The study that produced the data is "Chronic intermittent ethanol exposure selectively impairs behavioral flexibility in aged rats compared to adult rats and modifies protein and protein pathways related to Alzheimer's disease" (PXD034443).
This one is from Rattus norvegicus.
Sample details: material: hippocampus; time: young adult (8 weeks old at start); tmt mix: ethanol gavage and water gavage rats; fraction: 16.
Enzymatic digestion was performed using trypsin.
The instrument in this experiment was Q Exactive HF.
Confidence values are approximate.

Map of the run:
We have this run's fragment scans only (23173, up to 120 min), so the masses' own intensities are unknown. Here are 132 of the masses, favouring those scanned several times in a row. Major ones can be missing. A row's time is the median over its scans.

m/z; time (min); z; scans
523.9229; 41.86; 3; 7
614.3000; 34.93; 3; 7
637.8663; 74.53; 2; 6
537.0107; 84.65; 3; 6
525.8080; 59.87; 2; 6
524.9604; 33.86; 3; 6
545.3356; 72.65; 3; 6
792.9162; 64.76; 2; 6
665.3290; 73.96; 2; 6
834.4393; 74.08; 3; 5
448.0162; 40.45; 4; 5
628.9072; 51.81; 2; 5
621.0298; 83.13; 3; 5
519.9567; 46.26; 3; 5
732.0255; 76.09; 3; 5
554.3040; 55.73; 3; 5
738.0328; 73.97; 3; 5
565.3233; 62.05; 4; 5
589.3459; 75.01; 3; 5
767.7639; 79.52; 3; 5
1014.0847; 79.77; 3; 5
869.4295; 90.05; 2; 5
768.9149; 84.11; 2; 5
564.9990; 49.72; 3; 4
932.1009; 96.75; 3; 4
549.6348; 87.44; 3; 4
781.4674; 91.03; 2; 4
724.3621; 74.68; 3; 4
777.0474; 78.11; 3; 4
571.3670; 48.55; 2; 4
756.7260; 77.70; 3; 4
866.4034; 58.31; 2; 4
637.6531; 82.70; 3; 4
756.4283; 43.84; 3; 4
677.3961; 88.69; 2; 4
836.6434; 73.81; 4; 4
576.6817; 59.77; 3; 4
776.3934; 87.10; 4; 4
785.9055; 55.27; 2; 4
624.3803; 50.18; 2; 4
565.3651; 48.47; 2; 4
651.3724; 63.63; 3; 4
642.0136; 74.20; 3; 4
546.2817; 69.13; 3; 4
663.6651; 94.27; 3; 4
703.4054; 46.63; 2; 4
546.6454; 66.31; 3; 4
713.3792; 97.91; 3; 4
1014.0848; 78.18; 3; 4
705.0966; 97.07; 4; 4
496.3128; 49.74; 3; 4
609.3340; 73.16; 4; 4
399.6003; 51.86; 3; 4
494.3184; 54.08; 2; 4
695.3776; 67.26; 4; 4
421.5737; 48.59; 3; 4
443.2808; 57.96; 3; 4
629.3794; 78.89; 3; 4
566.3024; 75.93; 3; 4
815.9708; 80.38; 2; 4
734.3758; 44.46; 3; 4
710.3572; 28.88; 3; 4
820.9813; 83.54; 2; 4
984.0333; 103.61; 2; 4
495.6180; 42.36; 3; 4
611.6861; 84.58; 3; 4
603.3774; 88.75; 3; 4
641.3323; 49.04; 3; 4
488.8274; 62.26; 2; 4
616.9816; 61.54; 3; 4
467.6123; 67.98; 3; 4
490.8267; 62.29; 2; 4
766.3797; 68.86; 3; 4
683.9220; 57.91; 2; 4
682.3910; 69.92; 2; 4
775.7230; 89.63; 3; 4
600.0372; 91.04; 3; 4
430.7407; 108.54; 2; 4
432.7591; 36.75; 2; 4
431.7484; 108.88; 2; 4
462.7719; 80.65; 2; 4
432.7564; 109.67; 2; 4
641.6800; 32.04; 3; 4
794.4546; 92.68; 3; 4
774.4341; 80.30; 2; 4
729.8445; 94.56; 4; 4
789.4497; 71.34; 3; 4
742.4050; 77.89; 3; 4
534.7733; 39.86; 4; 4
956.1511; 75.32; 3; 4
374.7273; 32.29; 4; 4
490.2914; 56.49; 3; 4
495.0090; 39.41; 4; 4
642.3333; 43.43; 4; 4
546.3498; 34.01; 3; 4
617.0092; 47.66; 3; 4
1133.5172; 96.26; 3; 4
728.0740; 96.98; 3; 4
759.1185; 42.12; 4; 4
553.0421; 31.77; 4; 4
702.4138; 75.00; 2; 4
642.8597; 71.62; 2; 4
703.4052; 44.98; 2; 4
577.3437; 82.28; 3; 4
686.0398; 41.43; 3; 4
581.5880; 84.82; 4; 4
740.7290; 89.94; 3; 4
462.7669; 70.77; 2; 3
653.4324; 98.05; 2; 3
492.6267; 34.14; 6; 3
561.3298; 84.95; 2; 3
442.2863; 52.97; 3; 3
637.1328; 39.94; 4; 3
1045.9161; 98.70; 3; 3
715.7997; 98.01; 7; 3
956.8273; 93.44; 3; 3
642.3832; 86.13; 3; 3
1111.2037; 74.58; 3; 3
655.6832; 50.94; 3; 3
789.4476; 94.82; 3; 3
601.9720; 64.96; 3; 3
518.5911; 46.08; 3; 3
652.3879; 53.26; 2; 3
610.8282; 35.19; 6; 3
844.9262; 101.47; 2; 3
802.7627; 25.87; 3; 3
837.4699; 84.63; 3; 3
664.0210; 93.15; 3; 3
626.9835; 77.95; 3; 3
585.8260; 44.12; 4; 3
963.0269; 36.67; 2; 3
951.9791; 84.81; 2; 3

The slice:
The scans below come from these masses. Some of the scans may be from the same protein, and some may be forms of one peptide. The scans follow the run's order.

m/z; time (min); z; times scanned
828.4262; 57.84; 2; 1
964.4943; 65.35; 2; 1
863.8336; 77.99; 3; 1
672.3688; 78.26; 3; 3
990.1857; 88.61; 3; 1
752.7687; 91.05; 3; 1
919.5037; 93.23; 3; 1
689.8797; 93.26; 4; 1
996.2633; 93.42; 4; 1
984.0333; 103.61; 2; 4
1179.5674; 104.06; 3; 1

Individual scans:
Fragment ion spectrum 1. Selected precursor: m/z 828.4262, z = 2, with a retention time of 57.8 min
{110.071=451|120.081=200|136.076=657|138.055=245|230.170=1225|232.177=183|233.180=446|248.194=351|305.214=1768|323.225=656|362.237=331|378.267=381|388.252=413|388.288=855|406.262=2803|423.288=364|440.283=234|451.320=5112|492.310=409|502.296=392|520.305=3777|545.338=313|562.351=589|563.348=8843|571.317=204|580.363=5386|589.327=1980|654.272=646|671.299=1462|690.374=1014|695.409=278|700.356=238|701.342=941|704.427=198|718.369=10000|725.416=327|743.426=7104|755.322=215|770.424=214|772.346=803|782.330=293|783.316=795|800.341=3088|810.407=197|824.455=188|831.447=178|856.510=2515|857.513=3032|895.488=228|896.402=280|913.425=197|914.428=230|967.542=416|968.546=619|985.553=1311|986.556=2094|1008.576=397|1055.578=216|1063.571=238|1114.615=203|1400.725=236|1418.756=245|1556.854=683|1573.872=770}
Putative peptide: [+304.2071]-TNC[+47.9847]ELYEK[+304.2071]
Match confidence: fairly high, 90%
Source protein: Albumin (Alb, P02770)
Fragment annotation: y(1) at 451.320, y(2) at 580.363, y(3) at 743.426, y(4) at 856.510, y(5) at 985.553, b(1) at 406.262, b(2) at 520.305, b(3) at 671.299, b(4) at 800.341, b(5) at 913.425, y(2)-H2O at 562.351, y(3)-H2O at 725.416, y(5)-H2O at 967.542, b(2)-H2O at 502.296, b(3)-NH3 at 654.272, b(4)-H2O at 782.330, b(4)-NH3 at 783.316, b(5)-NH3 at 896.402, a(1) at 378.267, a(2) at 492.310, a(4) at 772.346, imm. Y at 136.076, whole tag at 305.214

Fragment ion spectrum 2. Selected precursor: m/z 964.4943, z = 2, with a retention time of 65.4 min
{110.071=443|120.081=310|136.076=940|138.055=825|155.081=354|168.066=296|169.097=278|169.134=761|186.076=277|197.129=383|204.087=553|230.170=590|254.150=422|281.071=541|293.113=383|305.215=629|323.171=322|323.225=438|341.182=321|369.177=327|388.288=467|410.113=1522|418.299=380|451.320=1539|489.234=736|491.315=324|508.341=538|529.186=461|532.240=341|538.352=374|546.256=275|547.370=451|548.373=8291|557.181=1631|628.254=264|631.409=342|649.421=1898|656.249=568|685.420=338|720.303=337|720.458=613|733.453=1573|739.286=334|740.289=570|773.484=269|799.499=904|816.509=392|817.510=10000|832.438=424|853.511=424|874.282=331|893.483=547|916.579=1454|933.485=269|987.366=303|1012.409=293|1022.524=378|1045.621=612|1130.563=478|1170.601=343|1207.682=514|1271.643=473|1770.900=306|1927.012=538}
Putative peptide: GMYDGPVYEVPATPK[+304.2071]
Match confidence: high, 99%
Source protein: Dihydropyrimidinase-related protein 1 (Crmp1, Q62950)
Fragment annotation: y(1) at 451.320, y(2) at 548.373, y(3) at 649.421, y(4) at 720.458, y(5) at 817.510, y(6) at 916.579, y(7) at 1045.621, b(7) at 720.303, b(9) at 1012.409, y(3)-H2O at 631.409, y(5)-H2O at 799.499, int. GP at 155.081, int. PA at 169.097, int. PV-CO at 169.134, int. PV at 197.129, int. GPV at 254.150, int. YE at 293.113, int. DGPV at 369.177, int. PVYE at 489.234, imm. Y at 136.076, whole tag at 305.215

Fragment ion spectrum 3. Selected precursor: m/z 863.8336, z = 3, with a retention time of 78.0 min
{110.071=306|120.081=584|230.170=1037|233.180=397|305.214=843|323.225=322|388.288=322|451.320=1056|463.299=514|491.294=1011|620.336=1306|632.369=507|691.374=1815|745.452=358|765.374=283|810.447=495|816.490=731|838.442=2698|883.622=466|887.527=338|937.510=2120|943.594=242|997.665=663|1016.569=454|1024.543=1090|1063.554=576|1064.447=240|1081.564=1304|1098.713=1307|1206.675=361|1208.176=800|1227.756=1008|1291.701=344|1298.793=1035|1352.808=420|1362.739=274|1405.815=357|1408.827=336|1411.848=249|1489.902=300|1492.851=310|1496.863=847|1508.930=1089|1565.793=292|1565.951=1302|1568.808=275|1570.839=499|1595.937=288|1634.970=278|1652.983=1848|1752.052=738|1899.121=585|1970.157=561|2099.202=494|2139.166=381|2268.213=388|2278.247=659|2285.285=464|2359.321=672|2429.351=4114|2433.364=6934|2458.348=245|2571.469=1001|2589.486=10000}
Putative peptide: [+304.2071]-WEAFVSGPLAETNK[+304.2071]K[+304.2071]
Match confidence: high, 99%
Source protein: Protein phosphatase 6, regulatory subunit 1 (Ppp6r1, A0ABK0LTU6)
Fragment annotation: y(1) at 451.320, y(2) at 883.622, y(3) at 997.665, y(4) at 1098.713, y(5) at 1227.756, y(6) at 1298.793, y(8) at 1508.930, y(9) at 1565.951, y(10) at 1652.983, y(11) at 1752.052, y(12) at 1899.121, y(13) at 1970.157, y(14) at 2099.202, b(1) at 491.294, b(2) at 620.336, b(3) at 691.374, b(4) at 838.442, b(5) at 937.510, b(6) at 1024.543, b(7) at 1081.564, b(9) at 1291.701, b(10) at 1362.739, b(14) at 2139.166, y(10)-H2O at 1634.970, b(7)-H2O at 1063.554, a(1) at 463.299, a(4) at 810.447, precursor at 2589.486, imm. F at 120.081, whole tag at 305.214

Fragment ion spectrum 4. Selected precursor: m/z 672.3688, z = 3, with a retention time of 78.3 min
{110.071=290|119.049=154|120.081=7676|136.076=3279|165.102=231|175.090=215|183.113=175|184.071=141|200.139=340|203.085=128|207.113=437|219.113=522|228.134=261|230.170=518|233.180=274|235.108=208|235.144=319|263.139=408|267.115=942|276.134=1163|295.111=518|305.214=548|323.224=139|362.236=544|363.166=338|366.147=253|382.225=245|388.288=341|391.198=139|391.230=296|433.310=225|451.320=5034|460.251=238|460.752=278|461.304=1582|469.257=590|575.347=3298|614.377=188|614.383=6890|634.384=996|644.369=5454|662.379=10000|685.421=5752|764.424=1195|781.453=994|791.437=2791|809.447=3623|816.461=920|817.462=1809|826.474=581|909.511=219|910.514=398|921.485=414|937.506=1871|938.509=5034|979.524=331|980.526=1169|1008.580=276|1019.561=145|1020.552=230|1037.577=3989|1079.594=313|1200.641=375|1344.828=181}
Putative peptide: [+304.2071]-GVNSFQVYMAYK[+304.2071]
Match confidence: high, 99%
Source protein: Dihydropyrimidinase-related protein 1 (Crmp1, Q62950)
Fragment annotation: y(1) at 451.320, y(2) at 614.383, y(3) at 685.421, y(4) at 816.461, y(5) at 979.524, b(1) at 362.236, b(2) at 461.304, b(3) at 575.347, b(4) at 662.379, b(5) at 809.447, b(6) at 937.506, b(4)-H2O at 644.369, b(5)-H2O at 791.437, a(2) at 433.310, a(4) at 634.384, a(5) at 781.453, a(6) at 909.511, int. MA-CO at 175.090, int. QV-CO at 200.139, int. MA at 203.085, int. SF-CO at 207.113, int. QV at 228.134, int. SF at 235.108, int. VY-CO at 235.144, int. VY at 263.139, int. YM-CO at 267.115, int. FQ at 276.134, int. YM at 295.111, int. SFQ at 363.166, int. YMA at 366.147, int. QVY at 391.198, imm. F at 120.081, imm. Y at 136.076, whole tag at 305.214

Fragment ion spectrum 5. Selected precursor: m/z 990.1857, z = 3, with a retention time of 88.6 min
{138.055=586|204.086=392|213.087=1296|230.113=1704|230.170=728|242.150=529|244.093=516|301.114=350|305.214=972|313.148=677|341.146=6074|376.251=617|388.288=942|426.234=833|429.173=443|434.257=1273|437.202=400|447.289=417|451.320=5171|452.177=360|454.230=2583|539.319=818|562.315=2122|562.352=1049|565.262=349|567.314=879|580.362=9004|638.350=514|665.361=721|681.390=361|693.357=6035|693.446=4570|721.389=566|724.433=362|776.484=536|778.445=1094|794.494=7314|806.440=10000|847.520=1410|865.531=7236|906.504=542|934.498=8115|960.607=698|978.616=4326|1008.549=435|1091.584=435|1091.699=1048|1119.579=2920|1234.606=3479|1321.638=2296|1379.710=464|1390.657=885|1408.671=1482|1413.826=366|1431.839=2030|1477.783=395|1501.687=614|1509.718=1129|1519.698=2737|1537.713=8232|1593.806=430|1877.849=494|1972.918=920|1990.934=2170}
Putative peptide: [+304.2071]-EQMIQGQDSSEPDQLLATLEK[+304.2071]
Match confidence: high, 99%
Source protein: Protein phosphatase 6, regulatory subunit 1 (Ppp6r1, A0ABK0LTU6)
Fragment annotation: y(1) at 451.320, y(2) at 580.362, y(3) at 693.446, y(4) at 794.494, y(5) at 865.531, y(6) at 978.616, y(7) at 1091.699, y(10) at 1431.839, b(1) at 434.257, b(2) at 562.315, b(3) at 693.357, b(4) at 806.440, b(5) at 934.498, b(7) at 1119.579, b(8) at 1234.606, b(9) at 1321.638, b(10) at 1408.671, b(11) at 1537.713, b(14) at 1877.849, b(15) at 1990.934, y(2)-H2O at 562.352, y(4)-H2O at 776.484, y(5)-H2O at 847.520, y(6)-H2O at 960.607, y(10)-H2O at 1413.826, b(10)-H2O at 1390.657, b(11)-H2O at 1519.698, b(15)-H2O at 1972.918, a(3) at 665.361, a(4) at 778.445, a(5) at 906.504, a(7) at 1091.584, a(11) at 1509.718, int. PD at 213.087, int. IQ at 242.150, int. QD at 244.093, int. GQD at 301.114, int. PDQ at 341.146, int. QGQD at 429.173, int. PDQL at 454.230, int. PDQLL at 567.314, int. PDQLLA at 638.350, whole tag at 305.214

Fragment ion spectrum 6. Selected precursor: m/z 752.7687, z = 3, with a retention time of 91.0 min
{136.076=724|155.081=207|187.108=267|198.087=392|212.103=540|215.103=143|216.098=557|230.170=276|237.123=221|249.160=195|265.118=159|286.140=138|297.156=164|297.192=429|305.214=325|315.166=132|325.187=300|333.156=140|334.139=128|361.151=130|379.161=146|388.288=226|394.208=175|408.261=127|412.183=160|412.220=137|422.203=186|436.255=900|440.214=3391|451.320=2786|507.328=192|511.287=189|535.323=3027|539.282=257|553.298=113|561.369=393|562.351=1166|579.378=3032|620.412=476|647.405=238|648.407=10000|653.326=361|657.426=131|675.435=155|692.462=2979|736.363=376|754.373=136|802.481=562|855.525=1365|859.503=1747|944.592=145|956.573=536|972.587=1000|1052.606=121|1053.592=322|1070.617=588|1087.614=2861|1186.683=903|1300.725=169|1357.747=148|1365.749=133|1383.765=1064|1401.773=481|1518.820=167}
Putative peptide: [+304.2071]-MVIPGGIDVNTYLQK[+304.2071]
Match confidence: high, 99%
Source protein: Dihydropyrimidinase-related protein 1 (Crmp1, Q62950)
Fragment annotation: y(1) at 451.320, y(2) at 579.378, y(3) at 692.462, y(4) at 855.525, y(5) at 956.573, y(6) at 1070.617, b(1) at 436.255, b(2) at 535.323, b(3) at 648.407, b(5) at 802.481, b(6) at 859.503, b(7) at 972.587, b(8) at 1087.614, b(9) at 1186.683, b(10) at 1300.725, b(11) at 1401.773, y(2)-H2O at 561.369, y(2)-NH3 at 562.351, y(3)-NH3 at 675.435, y(6)-H2O at 1052.606, y(6)-NH3 at 1053.592, b(11)-H2O at 1383.765, a(1) at 408.261, a(2) at 507.328, a(3) at 620.412, a(7) at 944.592, int. PG at 155.081, int. DV-CO at 187.108, int. NT-H2O at 198.087, int. PGG at 212.103, int. DV at 215.103, int. NT at 216.098, int. TY-CO at 237.123, int. TY at 265.118, int. GID at 286.140, int. VNT-H2O at 297.156, int. VNT at 315.166, int. IPGG at 325.187, int. NTY-H2O at 361.151, int. NTY at 379.161, int. PGGID at 440.214, int. PGGIDV at 539.282, imm. Y at 136.076, whole tag at 305.214

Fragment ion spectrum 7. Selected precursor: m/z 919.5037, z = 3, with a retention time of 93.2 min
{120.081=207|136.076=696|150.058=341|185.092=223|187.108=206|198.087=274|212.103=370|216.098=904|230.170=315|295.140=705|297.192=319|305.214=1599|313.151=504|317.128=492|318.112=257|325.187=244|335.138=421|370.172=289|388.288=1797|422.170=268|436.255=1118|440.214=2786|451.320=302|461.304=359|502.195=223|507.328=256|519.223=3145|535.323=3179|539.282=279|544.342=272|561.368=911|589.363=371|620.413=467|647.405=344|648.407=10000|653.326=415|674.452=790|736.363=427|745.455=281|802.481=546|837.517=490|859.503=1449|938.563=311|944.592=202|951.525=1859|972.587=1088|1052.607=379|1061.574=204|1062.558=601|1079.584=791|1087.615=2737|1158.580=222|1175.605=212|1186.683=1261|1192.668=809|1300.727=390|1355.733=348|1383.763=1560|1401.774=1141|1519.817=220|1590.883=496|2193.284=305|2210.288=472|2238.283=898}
Against scan 6, the neutral mass is about 500.21 Da heavier. Shared peaks include scan 6's b(3), b(5), b(6), b(7), b(8), b(9), b(10) and b(11). Moved by the same mass: that scan's y(1) to 951.525 (y(6) here), y(2) to 1079.584 (y(7) here), y(3) to 1192.668 (y(8) here), y(4) to 1355.733 (y(9) here).
Putative peptide: [+304.2071]-MVIPGGIDVNTYLQK[+304.2071]PSQGM
Match confidence: high, 99%
Source protein: Dihydropyrimidinase-related protein 1 (Crmp1, Q62950)
Fragment annotation: y(1) at 150.058, y(3) at 335.138, y(4) at 422.170, y(5) at 519.223, y(6) at 951.525, y(7) at 1079.584, y(8) at 1192.668, y(9) at 1355.733, b(1) at 436.255, b(2) at 535.323, b(3) at 648.407, b(4) at 745.455, b(5) at 802.481, b(6) at 859.503, b(7) at 972.587, b(8) at 1087.615, b(9) at 1186.683, b(10) at 1300.727, b(11) at 1401.774, b(15) at 2238.283, y(3)-H2O at 317.128, y(3)-NH3 at 318.112, y(5)-NH3 at 502.195, y(7)-H2O at 1061.574, y(7)-NH3 at 1062.558, b(11)-H2O at 1383.763, a(2) at 507.328, a(3) at 620.413, a(7) at 944.592, a(15) at 2210.288, int. PS at 185.092, int. NT-H2O at 198.087, int. PGG at 212.103, int. NT at 216.098, int. PSQ-H2O at 295.140, int. PSQ at 313.151, int. IPGG at 325.187, int. PSQG at 370.172, int. PGGID at 440.214, int. PGGIDV at 539.282, int. QK[+304.2071] at 561.368, int. LQK[+304.2071] at 674.452, int. YLQK[+304.2071] at 837.517, imm. Y at 136.076, whole tag at 305.214

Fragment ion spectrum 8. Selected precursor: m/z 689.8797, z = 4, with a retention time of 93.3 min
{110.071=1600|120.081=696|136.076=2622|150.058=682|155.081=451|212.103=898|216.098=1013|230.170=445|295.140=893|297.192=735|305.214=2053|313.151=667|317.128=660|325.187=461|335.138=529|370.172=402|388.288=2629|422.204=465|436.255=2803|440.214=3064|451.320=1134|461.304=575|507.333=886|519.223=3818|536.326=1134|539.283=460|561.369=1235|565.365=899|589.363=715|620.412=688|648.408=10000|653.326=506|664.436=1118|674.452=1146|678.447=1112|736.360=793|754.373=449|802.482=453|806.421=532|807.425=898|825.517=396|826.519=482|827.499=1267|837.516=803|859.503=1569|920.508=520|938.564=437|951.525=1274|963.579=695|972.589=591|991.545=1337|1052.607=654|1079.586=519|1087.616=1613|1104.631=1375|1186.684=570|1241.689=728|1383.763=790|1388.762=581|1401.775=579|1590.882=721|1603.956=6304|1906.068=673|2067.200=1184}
Same neutral mass as scan 7, at another charge and at about the same time. Recurring here: that scan's b(8), b(9), b(11), y(1), y(3), y(5), y(6) and y(7).
Putative peptide: [+304.2071]-MVIPGGIDVNTYLQK[+304.2071]PSQGM
Match confidence: high, 99%
Source protein: Dihydropyrimidinase-related protein 1 (Crmp1, Q62950)
Fragment annotation: y(1) at 150.058, y(3) at 335.138, y(5) at 519.223, y(6) at 951.525, y(7) at 1079.586, b(1) at 436.255, b(3) at 648.408, b(5) at 802.482, b(6) at 859.503, b(7) at 972.589, b(8) at 1087.616, b(9) at 1186.684, b(11) at 1401.775, y(3)-H2O at 317.128, b(11)-H2O at 1383.763, a(2) at 507.333, a(3) at 620.412, int. PGG at 212.103, int. PSQ-H2O at 295.140, int. PSQ at 313.151, int. IPGG at 325.187, int. PSQG at 370.172, int. PGGID at 440.214, int. PGGIDV at 539.283, int. LQK[+304.2071] at 674.452, int. YLQK[+304.2071] at 837.516, imm. Y at 136.076, whole tag at 305.214

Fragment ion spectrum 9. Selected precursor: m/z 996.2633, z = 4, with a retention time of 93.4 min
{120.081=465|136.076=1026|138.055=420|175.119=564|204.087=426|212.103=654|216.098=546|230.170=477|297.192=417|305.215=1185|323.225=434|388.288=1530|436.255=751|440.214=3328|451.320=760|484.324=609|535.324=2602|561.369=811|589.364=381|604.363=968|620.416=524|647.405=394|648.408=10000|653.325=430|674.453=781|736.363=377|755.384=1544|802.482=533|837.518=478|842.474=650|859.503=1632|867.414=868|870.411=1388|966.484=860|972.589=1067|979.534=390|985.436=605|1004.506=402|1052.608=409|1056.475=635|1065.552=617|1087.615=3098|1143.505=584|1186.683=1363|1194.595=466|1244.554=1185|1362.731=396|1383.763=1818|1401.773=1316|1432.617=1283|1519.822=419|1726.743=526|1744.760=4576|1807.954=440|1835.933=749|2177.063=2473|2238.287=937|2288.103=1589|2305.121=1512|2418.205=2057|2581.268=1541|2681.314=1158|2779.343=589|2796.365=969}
Compared with scan 8, the neutral mass is about 1225.53 Da heavier. The peaks in common include scan 8's b(1), b(3), b(5), b(6), b(7), b(8), b(9) and b(11). Moved by the same mass: scan 8's y(5) to 1744.760 (y(16) here), y(6) to 2177.063 (y(17) here), y(7) to 2305.121 (y(18) here).
Putative peptide: [+304.2071]-MVIPGGIDVNTYLQK[+304.2071]PSQGMTSADDFFQGTR
Match confidence: high, 99%
Source protein: Dihydropyrimidinase-related protein 1 (Crmp1, Q62950)
Fragment annotation: y(1) at 175.119, y(6) at 755.384, y(7) at 870.411, y(8) at 985.436, y(9) at 1056.475, y(10) at 1143.505, y(11) at 1244.554, y(13) at 1432.617, y(16) at 1744.760, y(17) at 2177.063, y(18) at 2305.121, y(19) at 2418.205, y(20) at 2581.268, y(22) at 2796.365, b(1) at 436.255, b(2) at 535.324, b(3) at 648.408, b(5) at 802.482, b(6) at 859.503, b(7) at 972.589, b(8) at 1087.615, b(9) at 1186.683, b(11) at 1401.773, b(15) at 2238.287, y(16)-H2O at 1726.743, y(18)-NH3 at 2288.103, y(22)-NH3 at 2779.343, b(11)-H2O at 1383.763, a(3) at 620.416, int. PGG at 212.103, int. NT at 216.098, int. PGGID at 440.214, int. QK[+304.2071] at 561.369, int. LQK[+304.2071] at 674.453, int. YLQK[+304.2071] at 837.518, imm. F at 120.081, imm. Y at 136.076, whole tag at 305.215

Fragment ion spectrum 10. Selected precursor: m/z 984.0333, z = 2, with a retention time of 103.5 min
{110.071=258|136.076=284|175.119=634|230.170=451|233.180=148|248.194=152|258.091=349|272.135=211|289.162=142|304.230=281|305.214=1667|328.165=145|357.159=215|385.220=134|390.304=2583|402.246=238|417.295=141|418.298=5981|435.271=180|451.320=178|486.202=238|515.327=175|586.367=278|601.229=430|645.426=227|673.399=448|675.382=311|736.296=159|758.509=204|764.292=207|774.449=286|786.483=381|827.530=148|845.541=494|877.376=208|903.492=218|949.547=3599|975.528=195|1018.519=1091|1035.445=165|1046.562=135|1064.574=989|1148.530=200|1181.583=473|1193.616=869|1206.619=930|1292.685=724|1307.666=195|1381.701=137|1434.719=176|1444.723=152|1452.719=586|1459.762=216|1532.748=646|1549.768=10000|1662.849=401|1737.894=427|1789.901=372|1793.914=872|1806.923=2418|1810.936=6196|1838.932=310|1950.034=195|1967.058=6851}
Putative peptide: [+304.2071]-LPC[+57.0215]VEDYLSAILNR
Match confidence: high, 99%
Source protein: Albumin (Alb, P02770)
Fragment annotation: y(1) at 175.119, y(2) at 289.162, y(3) at 402.246, y(4) at 515.327, y(5) at 586.367, y(6) at 673.399, y(7) at 786.483, y(8) at 949.547, y(9) at 1064.574, y(10) at 1193.616, y(11) at 1292.685, y(13) at 1549.768, b(1) at 418.298, b(3) at 675.382, b(4) at 774.449, b(5) at 903.492, b(6) at 1018.519, b(7) at 1181.583, b(9) at 1381.701, y(2)-NH3 at 272.135, y(3)-NH3 at 385.220, y(9)-H2O at 1046.562, y(13)-NH3 at 1532.748, b(10)-H2O at 1434.719, a(1) at 390.304, precursor-NH3^2+ at 975.528, precursor at 1967.058, int. PC[+57.0215] at 258.091, int. PC[+57.0215]V at 357.159, int. PC[+57.0215]VE at 486.202, int. PC[+57.0215]VED at 601.229, int. PC[+57.0215]VEDY at 764.292, imm. Y at 136.076, whole tag at 305.214

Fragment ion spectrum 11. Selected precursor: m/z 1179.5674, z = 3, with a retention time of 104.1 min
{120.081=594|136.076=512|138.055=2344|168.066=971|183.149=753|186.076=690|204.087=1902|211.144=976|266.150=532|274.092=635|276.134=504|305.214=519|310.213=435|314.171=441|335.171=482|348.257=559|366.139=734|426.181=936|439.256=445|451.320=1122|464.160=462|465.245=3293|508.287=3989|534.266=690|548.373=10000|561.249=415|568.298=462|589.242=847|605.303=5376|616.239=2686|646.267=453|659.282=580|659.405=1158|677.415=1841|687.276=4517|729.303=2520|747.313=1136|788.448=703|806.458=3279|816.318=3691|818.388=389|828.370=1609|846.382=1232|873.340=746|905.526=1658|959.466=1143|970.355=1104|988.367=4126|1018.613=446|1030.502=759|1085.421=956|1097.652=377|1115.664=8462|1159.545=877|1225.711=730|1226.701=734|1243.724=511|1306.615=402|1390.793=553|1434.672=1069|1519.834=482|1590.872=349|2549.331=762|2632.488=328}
Putative peptide: [+304.2071]-C[+57.0215]C[+47.9847]AEGDPPAC[+57.0215]YGTVLAEFQPLVEEPK[+304.2071]
Match confidence: fairly high, 90%
Source protein: Albumin (Alb, P02770)
Fragment annotation: y(1) at 451.320, y(2) at 548.373, y(3) at 677.415, y(4) at 806.458, y(5) at 905.526, y(6) at 1018.613, y(7) at 1115.664, y(8) at 1243.724, y(9) at 1390.793, y(10) at 1519.834, y(11) at 1590.872, y(20) at 2549.331, b(1) at 465.245, b(2) at 616.239, b(3) at 687.276, b(4) at 816.318, b(5) at 873.340, b(6) at 988.367, b(7) at 1085.421, y(3)-H2O at 659.405, y(4)-H2O at 788.448, y(7)-H2O at 1097.652, y(8)-H2O at 1225.711, y(8)-NH3 at 1226.701, b(6)-H2O at 970.355, a(3) at 659.282, int. PL-CO at 183.149, int. PL at 211.144, int. PPA at 266.150, int. FQ at 276.134, int. PLV at 310.213, int. LAE at 314.171, int. PPAC[+57.0215] at 426.181, int. PLVE at 439.256, int. PLVEE at 568.298, int. PPAC[+57.0215]Y at 589.242, int. PPAC[+57.0215]YG at 646.267, imm. F at 120.081, imm. Y at 136.076, whole tag at 305.214

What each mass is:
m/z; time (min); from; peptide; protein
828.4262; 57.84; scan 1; [+304.2071]-TNC[+47.9847]ELYEK[+304.2071]; Alb
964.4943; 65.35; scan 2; GMYDGPVYEVPATPK[+304.2071]; Crmp1
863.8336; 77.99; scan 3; [+304.2071]-WEAFVSGPLAETNK[+304.2071]K[+304.2071]; Ppp6r1
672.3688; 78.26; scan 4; [+304.2071]-GVNSFQVYMAYK[+304.2071]; Crmp1
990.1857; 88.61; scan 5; [+304.2071]-EQMIQGQDSSEPDQLLATLEK[+304.2071]; Ppp6r1
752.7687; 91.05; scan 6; [+304.2071]-MVIPGGIDVNTYLQK[+304.2071]; Crmp1
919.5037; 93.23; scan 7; [+304.2071]-MVIPGGIDVNTYLQK[+304.2071]PSQGM; Crmp1
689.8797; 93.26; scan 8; [+304.2071]-MVIPGGIDVNTYLQK[+304.2071]PSQGM; Crmp1
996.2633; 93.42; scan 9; [+304.2071]-MVIPGGIDVNTYLQK[+304.2071]PSQGMTSADDFFQGTR; Crmp1
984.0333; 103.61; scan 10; [+304.2071]-LPC[+57.0215]VEDYLSAILNR; Alb
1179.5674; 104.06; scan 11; [+304.2071]-C[+57.0215]C[+47.9847]AEGDPPAC[+57.0215]YGTVLAEFQPLVEEPK[+304.2071]; Alb

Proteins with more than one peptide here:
- Scans 1, 10 and 11: 3 peptides of Albumin (Alb, P02770). These scans cover residues 384-409, 414-421 and 470-483 of its 608 residues.
- Scans 2, 4, 6, 7, 8 and 9: 5 peptides of Dihydropyrimidinase-related protein 1 (Crmp1, Q62950). These scans cover residues 64-94, 160-171 and 497-511 of its 572 residues.
- Scans 3 and 5: 2 peptides of Protein phosphatase 6, regulatory subunit 1 (Ppp6r1, A0ABK0LTU6). These scans cover residues 251-271 and 529-543 of its 886 residues.